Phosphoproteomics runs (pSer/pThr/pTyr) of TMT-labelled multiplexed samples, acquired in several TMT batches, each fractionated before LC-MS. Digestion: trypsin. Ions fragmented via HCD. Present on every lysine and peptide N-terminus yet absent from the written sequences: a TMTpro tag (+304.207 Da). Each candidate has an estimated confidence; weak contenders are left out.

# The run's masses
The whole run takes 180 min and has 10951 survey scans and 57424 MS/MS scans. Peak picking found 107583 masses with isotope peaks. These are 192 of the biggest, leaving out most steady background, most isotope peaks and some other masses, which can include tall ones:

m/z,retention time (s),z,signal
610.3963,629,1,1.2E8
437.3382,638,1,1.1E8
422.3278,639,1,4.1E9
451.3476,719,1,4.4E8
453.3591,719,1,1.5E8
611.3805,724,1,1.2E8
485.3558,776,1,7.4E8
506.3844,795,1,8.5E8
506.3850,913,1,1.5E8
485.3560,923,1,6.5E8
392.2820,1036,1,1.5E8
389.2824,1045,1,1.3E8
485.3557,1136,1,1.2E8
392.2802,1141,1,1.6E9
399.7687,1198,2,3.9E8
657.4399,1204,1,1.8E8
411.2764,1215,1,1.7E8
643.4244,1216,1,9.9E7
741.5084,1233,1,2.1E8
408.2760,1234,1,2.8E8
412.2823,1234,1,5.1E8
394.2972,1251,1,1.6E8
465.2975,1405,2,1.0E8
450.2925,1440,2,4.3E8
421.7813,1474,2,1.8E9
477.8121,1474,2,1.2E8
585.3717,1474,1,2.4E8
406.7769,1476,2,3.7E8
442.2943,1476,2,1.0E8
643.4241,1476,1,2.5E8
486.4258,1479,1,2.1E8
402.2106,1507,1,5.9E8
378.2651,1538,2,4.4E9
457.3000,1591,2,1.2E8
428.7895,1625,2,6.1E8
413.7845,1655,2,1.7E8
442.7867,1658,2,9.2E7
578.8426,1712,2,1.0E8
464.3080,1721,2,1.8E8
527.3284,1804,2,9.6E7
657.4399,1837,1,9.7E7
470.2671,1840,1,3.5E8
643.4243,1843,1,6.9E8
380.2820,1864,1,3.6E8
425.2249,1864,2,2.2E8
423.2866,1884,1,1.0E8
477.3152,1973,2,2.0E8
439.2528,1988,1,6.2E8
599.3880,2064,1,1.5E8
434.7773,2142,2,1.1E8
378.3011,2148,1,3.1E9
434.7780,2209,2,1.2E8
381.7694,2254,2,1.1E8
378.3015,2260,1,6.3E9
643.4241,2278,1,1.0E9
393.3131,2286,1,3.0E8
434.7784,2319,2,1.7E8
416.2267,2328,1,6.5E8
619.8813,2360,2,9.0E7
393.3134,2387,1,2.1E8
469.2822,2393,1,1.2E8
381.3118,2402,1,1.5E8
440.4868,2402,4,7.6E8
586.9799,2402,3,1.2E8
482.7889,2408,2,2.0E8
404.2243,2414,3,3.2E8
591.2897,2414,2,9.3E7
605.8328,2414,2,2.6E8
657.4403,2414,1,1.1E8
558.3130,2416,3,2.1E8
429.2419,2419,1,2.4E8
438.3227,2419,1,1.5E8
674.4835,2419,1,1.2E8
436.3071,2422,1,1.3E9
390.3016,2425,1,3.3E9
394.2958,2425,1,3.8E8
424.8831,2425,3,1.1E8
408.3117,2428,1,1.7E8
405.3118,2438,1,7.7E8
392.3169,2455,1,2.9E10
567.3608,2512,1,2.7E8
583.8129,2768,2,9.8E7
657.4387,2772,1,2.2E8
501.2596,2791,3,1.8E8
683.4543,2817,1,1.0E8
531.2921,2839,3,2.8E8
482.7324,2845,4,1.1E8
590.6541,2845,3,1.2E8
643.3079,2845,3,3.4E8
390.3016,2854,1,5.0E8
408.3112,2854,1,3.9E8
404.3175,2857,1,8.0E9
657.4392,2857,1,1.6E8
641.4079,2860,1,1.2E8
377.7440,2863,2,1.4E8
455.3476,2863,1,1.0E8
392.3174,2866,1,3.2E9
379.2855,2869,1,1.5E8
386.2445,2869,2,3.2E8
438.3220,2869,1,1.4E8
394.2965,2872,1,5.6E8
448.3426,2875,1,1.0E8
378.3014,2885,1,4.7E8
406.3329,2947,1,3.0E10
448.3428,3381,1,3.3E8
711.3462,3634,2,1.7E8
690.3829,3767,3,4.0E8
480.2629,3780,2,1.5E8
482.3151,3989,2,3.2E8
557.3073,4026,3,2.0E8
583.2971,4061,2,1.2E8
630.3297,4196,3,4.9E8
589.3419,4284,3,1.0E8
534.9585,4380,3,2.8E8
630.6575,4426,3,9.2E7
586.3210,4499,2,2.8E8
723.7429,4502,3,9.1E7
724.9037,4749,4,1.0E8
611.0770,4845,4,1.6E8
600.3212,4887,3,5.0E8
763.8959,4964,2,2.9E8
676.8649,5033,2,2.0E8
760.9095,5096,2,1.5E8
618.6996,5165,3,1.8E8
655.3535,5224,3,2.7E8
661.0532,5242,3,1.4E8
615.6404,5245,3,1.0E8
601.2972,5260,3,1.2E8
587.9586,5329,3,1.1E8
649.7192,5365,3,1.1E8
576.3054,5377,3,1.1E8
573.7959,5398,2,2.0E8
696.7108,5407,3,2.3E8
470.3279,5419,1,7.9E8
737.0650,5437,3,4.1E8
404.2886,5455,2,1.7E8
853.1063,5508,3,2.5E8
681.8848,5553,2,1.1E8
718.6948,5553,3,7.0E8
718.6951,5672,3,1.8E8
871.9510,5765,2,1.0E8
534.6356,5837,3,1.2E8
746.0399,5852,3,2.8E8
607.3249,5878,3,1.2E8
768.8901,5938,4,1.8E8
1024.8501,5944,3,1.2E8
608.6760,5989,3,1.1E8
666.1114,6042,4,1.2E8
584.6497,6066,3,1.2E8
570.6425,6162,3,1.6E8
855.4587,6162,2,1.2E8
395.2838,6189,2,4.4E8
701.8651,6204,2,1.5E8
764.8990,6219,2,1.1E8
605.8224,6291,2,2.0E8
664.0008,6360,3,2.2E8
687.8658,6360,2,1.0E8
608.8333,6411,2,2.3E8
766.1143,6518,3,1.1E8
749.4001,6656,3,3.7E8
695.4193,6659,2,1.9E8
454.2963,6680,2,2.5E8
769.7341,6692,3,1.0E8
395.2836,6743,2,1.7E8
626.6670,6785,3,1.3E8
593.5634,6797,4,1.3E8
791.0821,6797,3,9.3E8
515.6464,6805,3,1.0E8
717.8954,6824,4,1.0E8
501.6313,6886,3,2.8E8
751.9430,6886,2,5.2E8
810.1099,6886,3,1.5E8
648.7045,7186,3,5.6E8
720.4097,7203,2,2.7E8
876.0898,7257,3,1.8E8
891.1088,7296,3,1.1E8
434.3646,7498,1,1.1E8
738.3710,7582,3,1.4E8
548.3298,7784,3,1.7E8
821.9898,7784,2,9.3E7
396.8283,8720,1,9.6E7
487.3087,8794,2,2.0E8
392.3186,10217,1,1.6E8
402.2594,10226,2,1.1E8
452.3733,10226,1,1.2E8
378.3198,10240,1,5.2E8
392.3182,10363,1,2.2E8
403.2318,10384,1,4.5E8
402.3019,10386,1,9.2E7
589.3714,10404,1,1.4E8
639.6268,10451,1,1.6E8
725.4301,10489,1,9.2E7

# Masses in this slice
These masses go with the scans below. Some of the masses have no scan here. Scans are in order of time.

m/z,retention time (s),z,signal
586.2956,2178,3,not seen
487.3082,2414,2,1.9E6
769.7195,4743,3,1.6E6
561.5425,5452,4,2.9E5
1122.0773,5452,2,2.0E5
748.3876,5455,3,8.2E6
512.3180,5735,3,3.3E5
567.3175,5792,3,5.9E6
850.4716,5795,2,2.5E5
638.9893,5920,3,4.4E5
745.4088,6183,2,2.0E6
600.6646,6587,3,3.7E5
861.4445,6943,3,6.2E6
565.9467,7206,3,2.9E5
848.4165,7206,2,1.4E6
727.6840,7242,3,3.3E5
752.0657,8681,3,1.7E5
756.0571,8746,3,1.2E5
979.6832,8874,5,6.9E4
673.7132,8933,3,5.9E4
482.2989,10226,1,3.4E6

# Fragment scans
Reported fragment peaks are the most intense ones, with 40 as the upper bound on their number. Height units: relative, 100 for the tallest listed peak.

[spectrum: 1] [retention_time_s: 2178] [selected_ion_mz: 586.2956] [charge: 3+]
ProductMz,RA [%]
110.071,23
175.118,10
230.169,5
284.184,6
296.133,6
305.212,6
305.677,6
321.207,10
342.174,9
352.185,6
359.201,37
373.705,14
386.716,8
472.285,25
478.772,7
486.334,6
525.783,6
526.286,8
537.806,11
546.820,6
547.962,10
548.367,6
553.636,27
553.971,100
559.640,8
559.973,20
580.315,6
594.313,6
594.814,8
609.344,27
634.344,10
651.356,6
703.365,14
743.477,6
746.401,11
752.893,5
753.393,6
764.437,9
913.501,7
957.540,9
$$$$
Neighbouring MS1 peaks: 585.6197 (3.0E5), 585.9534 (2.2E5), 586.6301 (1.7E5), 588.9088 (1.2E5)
Proposed peptide: SQNS(ph)PIHHIPSR
Probability: 0.95
Peaks accounted for: 110.071 immonium H, 175.118 y1, 305.212 whole tag, 342.174 y3-NH3, 359.201 y3, 373.705 y6(2+), 472.285 y4, 478.772 y8(2+), 525.783 b7-H3PO4(2+), 553.636 precursor-H3PO4(3+), 594.313 b8-H3PO4(2+), 609.344 y5, 634.344 b3, 703.365 b4-H3PO4, 746.401 y6, 913.501 b6-H3PO4

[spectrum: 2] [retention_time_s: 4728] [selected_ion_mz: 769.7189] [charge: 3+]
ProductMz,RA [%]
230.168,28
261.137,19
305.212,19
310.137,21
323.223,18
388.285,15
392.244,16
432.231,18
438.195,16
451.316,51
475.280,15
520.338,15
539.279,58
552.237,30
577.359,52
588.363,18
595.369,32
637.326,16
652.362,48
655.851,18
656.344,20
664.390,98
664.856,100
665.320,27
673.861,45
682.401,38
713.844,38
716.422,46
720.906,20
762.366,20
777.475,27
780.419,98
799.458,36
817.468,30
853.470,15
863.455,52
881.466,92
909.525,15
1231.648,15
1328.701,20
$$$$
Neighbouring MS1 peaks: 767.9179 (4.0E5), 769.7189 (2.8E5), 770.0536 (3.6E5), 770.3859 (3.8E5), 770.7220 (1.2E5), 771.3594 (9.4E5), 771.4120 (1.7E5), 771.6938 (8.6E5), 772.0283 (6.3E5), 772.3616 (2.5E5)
Proposed peptide: SM(ox)LQTPPDQNLSGS(ph)K
Probability: 0.75
Competing matches: SM(ox)LQTPPDQNLS(ph)GSK [0.25]
Peaks accounted for under the best match: 305.212 whole tag, 310.137 internal-PPD, 392.244 b1, 438.195 internal-PPDQ, 451.316 y1, 475.280 b2-CH4SO, 520.338 y2-H3PO4, 539.279 b2, 552.237 internal-PPDQN, 577.359 y3-H3PO4, 588.363 b3-CH4SO, 652.362 b3, 664.390 y4-H3PO4, 664.856 y10-H3PO4(2+), 665.320 y9(2+), 713.844 y10(2+), 716.422 b4-CH4SO, 762.366 y4, 777.475 y5-H3PO4, 780.419 b4, 817.468 b5-CH4SO, 853.470 a5, 863.455 b5-H2O, 881.466 b5, 1231.648 y9-H3PO4, 1328.701 y10-H3PO4

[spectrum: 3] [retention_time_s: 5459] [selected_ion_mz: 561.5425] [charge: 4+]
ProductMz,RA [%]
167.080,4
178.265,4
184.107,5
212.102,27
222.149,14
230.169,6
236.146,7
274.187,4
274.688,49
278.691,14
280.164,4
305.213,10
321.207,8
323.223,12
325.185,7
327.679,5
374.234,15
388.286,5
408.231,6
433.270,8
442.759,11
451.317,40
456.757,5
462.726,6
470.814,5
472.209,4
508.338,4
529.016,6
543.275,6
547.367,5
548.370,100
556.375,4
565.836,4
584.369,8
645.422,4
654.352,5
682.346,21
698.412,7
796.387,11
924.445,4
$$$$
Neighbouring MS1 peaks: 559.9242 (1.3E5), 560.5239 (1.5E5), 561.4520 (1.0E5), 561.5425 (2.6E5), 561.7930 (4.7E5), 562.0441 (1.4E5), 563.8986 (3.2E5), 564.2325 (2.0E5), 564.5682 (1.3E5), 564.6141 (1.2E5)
Proposed peptide: S(ph)PLNQGDSSTPNLPK
Probability: 0.90
Peaks accounted for: 184.107 internal-PN-CO, 212.102 internal-PN, 274.688 y2(2+), 305.213 whole tag, 325.185 internal-PLN, 451.317 y1, 472.209 b1, 548.370 y2, 584.369 b3-H3PO4, 654.352 a3, 682.346 b3, 698.412 b4-H3PO4, 796.387 b4, 924.445 b5

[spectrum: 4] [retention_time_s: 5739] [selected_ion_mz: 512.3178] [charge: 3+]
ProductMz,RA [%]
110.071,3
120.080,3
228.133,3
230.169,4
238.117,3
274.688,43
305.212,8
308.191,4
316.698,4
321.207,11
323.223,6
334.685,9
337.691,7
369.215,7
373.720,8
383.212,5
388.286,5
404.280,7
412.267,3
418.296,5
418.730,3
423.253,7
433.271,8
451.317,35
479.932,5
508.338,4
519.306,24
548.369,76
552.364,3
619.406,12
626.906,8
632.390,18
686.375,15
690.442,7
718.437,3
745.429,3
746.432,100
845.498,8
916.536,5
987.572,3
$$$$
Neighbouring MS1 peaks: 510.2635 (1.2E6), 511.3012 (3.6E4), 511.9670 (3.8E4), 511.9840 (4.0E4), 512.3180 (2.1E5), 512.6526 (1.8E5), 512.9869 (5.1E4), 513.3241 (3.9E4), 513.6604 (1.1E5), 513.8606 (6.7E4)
Proposed peptide: VDLNVAAPK
Probability: 0.99
Peaks accounted for: 228.133 internal-LN, 274.688 y2(2+), 305.212 whole tag, 404.280 b1, 451.317 y1, 519.306 b2, 548.369 y2, 619.406 y3, 632.390 b3, 690.442 y4, 718.437 a4, 746.432 b4, 845.498 b5, 916.536 b6, 987.572 b7

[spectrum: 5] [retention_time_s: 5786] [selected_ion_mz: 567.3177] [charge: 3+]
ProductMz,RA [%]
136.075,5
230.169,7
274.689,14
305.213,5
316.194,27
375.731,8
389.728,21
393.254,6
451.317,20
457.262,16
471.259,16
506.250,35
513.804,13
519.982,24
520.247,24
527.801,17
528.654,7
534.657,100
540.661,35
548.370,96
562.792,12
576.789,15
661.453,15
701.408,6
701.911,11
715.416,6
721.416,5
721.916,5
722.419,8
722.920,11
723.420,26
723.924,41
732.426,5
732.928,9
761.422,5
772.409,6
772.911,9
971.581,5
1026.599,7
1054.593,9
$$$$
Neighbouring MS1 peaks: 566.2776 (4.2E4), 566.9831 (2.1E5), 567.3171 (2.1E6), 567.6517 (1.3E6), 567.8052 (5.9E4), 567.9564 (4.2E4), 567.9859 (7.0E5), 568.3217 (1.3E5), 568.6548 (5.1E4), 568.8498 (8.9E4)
Proposed peptide: RTS(ph)FYLPK
Probability: 0.85
Competing matches: RT(ph)SFYLPK [0.15]
Peaks accounted for under the best match: 136.075 immonium Y, 274.689 y2(2+), 305.213 whole tag, 316.194 b3-H3PO4(2+), 389.728 b4-H3PO4(2+), 451.317 y1, 471.259 b5-H3PO4(2+), 520.247 b5(2+), 527.801 b6-H3PO4(2+), 534.657 precursor-H3PO4(3+), 548.370 y2, 576.789 b6(2+), 661.453 y3, 971.581 y5, 1054.593 b6-H3PO4

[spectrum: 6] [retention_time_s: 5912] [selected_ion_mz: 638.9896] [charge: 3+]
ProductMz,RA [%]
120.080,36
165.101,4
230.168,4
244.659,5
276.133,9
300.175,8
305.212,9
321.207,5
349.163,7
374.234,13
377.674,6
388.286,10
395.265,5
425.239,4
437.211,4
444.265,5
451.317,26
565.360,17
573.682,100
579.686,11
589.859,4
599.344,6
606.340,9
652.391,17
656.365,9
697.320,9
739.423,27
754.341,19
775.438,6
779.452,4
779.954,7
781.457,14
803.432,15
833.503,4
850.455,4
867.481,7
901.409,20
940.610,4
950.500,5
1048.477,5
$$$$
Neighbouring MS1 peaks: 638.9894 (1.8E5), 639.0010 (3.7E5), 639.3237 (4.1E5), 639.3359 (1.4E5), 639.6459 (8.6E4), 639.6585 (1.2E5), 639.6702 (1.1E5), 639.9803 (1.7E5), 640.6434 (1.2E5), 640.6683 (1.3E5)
Proposed peptide: S(ph)PQGFFQSSNK
Probability: 0.99
Peaks accounted for: 120.080 immonium F, 276.133 internal-FQ, 305.212 whole tag, 425.239 y5-H2O(2+), 451.317 y1, 565.360 y2, 599.344 b3-H3PO4, 652.391 y3, 656.365 b4-H3PO4, 697.320 b3, 739.423 y4, 754.341 b4, 803.432 b5-H3PO4, 850.455 y5-NH3, 867.481 y5, 901.409 b5, 950.500 b6-H3PO4, 1048.477 b6

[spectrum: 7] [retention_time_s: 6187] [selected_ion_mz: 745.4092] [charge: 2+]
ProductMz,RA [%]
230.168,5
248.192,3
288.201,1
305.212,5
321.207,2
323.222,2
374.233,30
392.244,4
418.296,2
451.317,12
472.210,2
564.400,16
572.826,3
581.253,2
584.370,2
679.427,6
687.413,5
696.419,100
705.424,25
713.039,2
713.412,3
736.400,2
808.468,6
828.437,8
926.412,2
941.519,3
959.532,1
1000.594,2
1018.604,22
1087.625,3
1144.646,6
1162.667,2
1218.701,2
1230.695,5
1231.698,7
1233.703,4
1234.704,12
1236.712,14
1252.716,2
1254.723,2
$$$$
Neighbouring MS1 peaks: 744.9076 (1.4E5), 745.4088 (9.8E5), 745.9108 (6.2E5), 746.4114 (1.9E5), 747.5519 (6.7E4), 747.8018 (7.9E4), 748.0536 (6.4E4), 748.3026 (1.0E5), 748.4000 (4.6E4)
Proposed peptide: PS(ph)LEDLK
Probability: 0.60
Competing matches: S(ph)LPEDIK [0.25]
Peaks accounted for under the best match: 305.212 whole tag, 451.317 y1, 564.400 y2, 584.370 b3-H3PO4, 679.427 y3, 696.419 precursor-H3PO4(2+), 713.412 b4-H3PO4, 736.400 precursor-H2O(2+), 808.468 y4, 828.437 b5-H3PO4, 926.412 b5, 941.519 b6-H3PO4

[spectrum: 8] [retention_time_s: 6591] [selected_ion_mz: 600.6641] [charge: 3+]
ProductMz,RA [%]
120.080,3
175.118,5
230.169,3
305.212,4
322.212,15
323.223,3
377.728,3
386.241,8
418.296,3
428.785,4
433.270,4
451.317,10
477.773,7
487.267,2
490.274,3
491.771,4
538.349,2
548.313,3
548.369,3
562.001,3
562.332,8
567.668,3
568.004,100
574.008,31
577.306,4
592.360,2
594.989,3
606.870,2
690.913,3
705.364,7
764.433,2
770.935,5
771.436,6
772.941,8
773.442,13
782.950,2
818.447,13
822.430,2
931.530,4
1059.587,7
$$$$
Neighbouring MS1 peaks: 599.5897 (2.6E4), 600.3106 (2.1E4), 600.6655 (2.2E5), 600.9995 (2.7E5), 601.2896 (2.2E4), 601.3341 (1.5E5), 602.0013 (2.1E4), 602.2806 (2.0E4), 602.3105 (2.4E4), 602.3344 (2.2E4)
Proposed peptide: RVT(ph)QILQSPAFR
Probability: 0.98
Peaks accounted for: 120.080 immonium F, 175.118 y1, 305.212 whole tag, 322.212 b3-H3PO4(2+), 386.241 b4-H3PO4(2+), 490.274 y4, 491.771 b5(2+), 548.313 b6(2+), 568.004 precursor-H3PO4(3+), 577.306 y5, 594.989 precursor-NH3(3+), 606.870 b8-H3PO4(2+), 690.913 b10-H3PO4(2+), 705.364 y6, 818.447 y7, 931.530 y8, 1059.587 y9

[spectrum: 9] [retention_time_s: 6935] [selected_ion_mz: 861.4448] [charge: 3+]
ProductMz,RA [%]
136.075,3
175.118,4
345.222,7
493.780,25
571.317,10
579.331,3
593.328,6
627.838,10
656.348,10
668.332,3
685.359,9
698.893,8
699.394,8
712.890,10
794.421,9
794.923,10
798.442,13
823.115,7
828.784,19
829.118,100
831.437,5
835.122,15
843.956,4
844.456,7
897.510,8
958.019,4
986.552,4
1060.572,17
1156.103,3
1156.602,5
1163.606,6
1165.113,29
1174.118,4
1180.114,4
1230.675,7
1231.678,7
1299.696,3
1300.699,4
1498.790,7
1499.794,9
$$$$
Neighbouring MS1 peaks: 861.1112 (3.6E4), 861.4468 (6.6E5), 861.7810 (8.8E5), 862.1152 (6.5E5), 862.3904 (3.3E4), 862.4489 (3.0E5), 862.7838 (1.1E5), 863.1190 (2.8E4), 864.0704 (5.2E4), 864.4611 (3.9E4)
Proposed peptide: ERPALDAQS(ph)GIYVINPELGR
Probability: 0.99
Peaks accounted for: 136.075 immonium Y, 175.118 y1, 345.222 y3, 493.780 b6(2+), 571.317 y5, 593.328 b8(2+), 627.838 b9-H3PO4(2+), 656.348 b10-H3PO4(2+), 668.332 y6-NH3, 685.359 y6, 712.890 b11-H3PO4(2+), 794.421 b12-H3PO4(2+), 794.923 b12-H3PO4(2+) iso1, 798.442 y7, 828.784 precursor-H3PO4(3+), 843.956 b13-H3PO4(2+), 844.456 b13-H3PO4(2+) iso1, 897.510 y8, 986.552 b6, 1060.572 y9, 1230.675 y11, 1231.678 y11 iso1, 1299.696 y12-H3PO4, 1300.699 y12-H3PO4 iso1, 1498.790 y14-H3PO4, 1499.794 y14-H3PO4 iso1

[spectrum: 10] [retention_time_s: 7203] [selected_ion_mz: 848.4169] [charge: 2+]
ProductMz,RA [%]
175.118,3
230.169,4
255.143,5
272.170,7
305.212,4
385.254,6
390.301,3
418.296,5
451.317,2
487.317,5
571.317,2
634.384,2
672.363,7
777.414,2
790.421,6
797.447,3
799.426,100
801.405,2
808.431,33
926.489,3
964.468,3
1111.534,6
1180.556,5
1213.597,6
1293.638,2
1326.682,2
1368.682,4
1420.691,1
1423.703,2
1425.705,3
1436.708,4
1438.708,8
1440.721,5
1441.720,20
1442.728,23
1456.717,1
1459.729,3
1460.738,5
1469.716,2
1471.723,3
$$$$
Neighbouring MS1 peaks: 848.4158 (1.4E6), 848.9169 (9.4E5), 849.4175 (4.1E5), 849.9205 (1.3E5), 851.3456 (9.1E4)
Proposed peptide: LS(ph)FYETGEIPR
Probability: 0.99
Peaks accounted for: 175.118 y1, 255.143 y2-NH3, 272.170 y2, 305.212 whole tag, 385.254 y3, 390.301 a1, 418.296 b1, 487.317 b2-H3PO4, 571.317 y5, 634.384 b3-H3PO4, 672.363 y6, 797.447 b4-H3PO4, 799.426 precursor-H3PO4(2+), 801.405 y7, 926.489 b5-H3PO4, 964.468 y8, 1111.534 y9, 1180.556 y10-H3PO4, 1213.597 b8-H3PO4, 1326.682 b9-H3PO4

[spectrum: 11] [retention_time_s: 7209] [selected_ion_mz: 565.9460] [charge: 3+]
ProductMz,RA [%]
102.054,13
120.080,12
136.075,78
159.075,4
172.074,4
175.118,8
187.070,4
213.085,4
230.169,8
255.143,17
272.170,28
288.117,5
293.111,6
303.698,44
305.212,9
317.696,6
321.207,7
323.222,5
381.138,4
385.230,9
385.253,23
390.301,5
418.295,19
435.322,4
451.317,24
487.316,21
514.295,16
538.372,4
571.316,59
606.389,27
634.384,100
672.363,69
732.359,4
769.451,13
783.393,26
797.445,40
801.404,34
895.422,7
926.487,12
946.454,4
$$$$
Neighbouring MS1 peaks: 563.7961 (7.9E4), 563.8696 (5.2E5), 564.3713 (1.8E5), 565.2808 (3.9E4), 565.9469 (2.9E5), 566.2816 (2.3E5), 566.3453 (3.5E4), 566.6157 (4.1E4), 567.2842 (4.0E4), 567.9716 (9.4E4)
Same neutral mass as scan 10, in a different charge state and at about the same time. The peaks in common include that scan's b1, y1, y2, y3, y5, y6 and y7.
Proposed peptide: LS(ph)FYETGEIPR
Probability: 0.99
Peaks accounted for: 102.054 immonium E, 120.080 immonium F, 136.075 immonium Y, 159.075 internal-TG, 175.118 y1, 187.070 internal-GE, 255.143 y2-NH3, 272.170 y2, 288.117 internal-ETG, 293.111 internal-YE, 305.212 whole tag, 385.253 y3, 390.301 a1, 418.295 b1, 487.316 b2-H3PO4, 514.295 y4, 571.316 y5, 634.384 b3-H3PO4, 672.363 y6, 732.359 b3, 783.393 y7-H2O, 797.445 b4-H3PO4, 801.404 y7, 895.422 b4, 926.487 b5-H3PO4, 946.454 y8-H2O

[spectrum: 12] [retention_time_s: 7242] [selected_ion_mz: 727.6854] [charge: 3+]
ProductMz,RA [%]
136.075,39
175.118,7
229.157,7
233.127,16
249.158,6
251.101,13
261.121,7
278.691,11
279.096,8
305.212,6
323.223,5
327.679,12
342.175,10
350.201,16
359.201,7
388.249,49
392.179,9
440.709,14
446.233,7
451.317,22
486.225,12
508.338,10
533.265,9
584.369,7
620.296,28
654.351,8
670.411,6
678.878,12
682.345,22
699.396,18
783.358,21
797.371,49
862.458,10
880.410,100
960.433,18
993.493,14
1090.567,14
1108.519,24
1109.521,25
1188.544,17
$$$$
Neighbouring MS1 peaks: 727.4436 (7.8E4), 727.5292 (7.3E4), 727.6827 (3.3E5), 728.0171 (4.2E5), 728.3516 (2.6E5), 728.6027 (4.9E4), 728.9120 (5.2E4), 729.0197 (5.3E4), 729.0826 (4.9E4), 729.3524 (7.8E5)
Proposed peptide: T(ph)PVDYIDLPYSSSPSR
Probability: 0.99
Peaks accounted for: 136.075 immonium Y, 175.118 y1, 233.127 internal-PY-CO, 251.101 internal-YS, 261.121 internal-PY, 279.096 internal-DY, 305.212 whole tag, 342.175 y3-NH3, 359.201 y3, 392.179 y7(2+), 440.709 y8(2+), 446.233 y4, 486.225 b1, 533.265 y5, 584.369 b3-H3PO4, 620.296 y6, 654.351 a3, 682.345 b3, 699.396 b4-H3PO4, 783.358 y7, 797.371 b4, 862.458 b5-H3PO4, 880.410 y8, 960.433 b5, 993.493 y9, 1090.567 b7-H3PO4, 1108.519 y10, 1109.521 y10 iso1, 1188.544 b7

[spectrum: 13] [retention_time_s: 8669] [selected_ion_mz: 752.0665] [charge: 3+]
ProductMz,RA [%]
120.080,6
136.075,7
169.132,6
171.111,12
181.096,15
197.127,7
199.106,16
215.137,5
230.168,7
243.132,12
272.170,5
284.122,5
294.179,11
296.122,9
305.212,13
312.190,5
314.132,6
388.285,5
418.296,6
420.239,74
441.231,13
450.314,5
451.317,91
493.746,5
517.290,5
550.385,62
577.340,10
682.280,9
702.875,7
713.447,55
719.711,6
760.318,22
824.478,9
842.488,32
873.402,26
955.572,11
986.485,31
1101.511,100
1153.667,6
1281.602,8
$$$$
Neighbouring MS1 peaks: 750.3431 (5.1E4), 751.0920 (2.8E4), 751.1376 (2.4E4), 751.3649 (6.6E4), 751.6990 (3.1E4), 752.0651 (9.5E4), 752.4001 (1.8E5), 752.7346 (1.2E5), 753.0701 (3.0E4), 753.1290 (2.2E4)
Proposed peptide: DPY(ph)LLDPTLEYVK
Probability: 0.99
Peaks accounted for: 136.075 immonium Y, 171.111 internal-PT-CO, 181.096 internal-PT-H2O, 197.127 internal-TL-H2O, 199.106 internal-PT, 215.137 internal-TL, 243.132 internal-LE, 294.179 internal-PTL-H2O, 296.122 internal-DPT-H2O, 305.212 whole tag, 312.190 internal-PTL, 314.132 internal-DPT, 420.239 b1, 441.231 internal-PTLE, 451.317 y1, 517.290 b2, 550.385 y2, 577.340 y7(2+), 682.280 internal-PY(ph)LLD, 713.447 y3, 760.318 b3, 824.478 y4-H2O, 842.488 y4, 873.402 b4, 955.572 y5, 986.485 b5, 1101.511 b6, 1153.667 y7, 1281.602 b8-H2O

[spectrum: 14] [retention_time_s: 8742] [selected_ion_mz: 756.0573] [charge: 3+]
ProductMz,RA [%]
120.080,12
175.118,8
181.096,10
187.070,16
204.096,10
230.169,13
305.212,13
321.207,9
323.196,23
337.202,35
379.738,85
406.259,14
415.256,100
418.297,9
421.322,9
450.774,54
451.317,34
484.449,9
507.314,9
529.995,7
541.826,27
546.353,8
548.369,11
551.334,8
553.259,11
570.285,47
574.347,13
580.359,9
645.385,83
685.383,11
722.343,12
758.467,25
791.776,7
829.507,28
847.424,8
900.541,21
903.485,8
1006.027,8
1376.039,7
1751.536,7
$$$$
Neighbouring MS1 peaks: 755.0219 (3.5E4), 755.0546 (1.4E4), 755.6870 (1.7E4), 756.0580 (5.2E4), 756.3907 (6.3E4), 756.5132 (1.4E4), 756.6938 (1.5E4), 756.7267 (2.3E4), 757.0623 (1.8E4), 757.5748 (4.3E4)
Proposed peptide: TPAALAALS(ph)LTGSGTPPTAAN
Probability: 0.80
Competing matches: TPAALAALSLTGSGT(ph)PPTAAN [0.05]
Peaks accounted for under the best match: 187.070 y2-NH3, 204.096 y2, 305.212 whole tag, 406.259 b1, 546.353 a3, 553.259 y6-NH3, 570.285 y6, 574.347 b3, 645.385 b4, 758.467 b5, 829.507 b6, 900.541 b7

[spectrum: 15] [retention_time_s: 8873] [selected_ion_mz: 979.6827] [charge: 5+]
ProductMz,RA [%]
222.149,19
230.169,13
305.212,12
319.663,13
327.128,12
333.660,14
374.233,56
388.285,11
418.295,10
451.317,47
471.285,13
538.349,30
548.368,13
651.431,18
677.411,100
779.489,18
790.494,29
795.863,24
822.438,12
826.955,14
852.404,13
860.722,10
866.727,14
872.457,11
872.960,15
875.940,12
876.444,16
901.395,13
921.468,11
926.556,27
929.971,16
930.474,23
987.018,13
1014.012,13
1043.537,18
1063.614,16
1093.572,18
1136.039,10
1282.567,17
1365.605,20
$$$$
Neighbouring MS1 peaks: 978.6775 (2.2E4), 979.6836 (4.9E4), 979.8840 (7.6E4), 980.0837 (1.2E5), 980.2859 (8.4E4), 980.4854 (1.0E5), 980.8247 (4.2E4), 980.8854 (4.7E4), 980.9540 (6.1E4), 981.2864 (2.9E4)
Proposed peptide: S(ph)PPPPEEEAKDEEEDQTLVNLDTYTSDLHFQISK
Probability: 0.90
Peaks accounted for: 305.212 whole tag, 451.317 y1, 471.285 b2-H3PO4, 538.349 y2, 651.431 y3, 779.489 y4, 826.955 b10-H3PO4(2+), 872.457 y12(2+), 872.960 y12(2+) iso1, 875.940 b10(2+), 876.444 b10(2+) iso1, 926.556 y5, 929.971 y13(2+), 930.474 y13(2+) iso1, 1043.537 y15(2+), 1063.614 y6

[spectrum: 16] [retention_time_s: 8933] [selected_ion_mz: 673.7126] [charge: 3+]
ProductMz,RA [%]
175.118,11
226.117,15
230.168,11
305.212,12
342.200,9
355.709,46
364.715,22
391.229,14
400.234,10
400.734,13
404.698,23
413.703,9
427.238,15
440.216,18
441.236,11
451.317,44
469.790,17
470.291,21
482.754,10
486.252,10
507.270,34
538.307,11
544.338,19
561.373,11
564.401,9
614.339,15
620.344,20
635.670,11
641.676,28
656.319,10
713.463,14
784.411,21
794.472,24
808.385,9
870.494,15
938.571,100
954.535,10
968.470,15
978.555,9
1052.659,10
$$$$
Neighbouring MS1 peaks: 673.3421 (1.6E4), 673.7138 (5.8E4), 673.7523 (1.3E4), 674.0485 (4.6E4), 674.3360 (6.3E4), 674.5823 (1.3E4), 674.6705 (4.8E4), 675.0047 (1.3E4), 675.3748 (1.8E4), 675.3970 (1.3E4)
Proposed peptide: GLS(ph)PSAALPQAQLLLR
Probability: 0.85
Peaks accounted for: 175.118 y1, 305.212 whole tag, 469.790 y8(2+), 544.338 b3-H3PO4, 713.463 y6, 808.385 b5-H2O, 870.494 b7-H3PO4, 938.571 y8, 968.470 b7

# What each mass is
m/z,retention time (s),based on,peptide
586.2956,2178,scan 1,SQNS(ph)PIHHIPSR
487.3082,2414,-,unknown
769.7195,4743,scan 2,SM(ox)LQTPPDQNLSGS(ph)K (site uncertain)
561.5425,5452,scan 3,S(ph)PLNQGDSSTPNLPK
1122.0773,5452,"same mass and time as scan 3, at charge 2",S(ph)PLNQGDSSTPNLPK
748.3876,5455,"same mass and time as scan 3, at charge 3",S(ph)PLNQGDSSTPNLPK
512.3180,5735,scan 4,VDLNVAAPK
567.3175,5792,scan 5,RTS(ph)FYLPK (site uncertain)
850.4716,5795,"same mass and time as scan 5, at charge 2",RTS(ph)FYLPK (site uncertain)
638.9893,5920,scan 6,S(ph)PQGFFQSSNK
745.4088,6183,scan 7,PS(ph)LEDLK (uncertain)
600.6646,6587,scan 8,RVT(ph)QILQSPAFR
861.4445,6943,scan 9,ERPALDAQS(ph)GIYVINPELGR
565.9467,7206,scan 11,LS(ph)FYETGEIPR
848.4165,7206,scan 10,LS(ph)FYETGEIPR
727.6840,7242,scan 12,T(ph)PVDYIDLPYSSSPSR
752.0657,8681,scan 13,DPY(ph)LLDPTLEYVK
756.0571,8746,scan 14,TPAALAALS(ph)LTGSGTPPTAAN (site uncertain)
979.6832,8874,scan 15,S(ph)PPPPEEEAKDEEEDQTLVNLDTYTSDLHFQISK
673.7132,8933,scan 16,GLS(ph)PSAALPQAQLLLR
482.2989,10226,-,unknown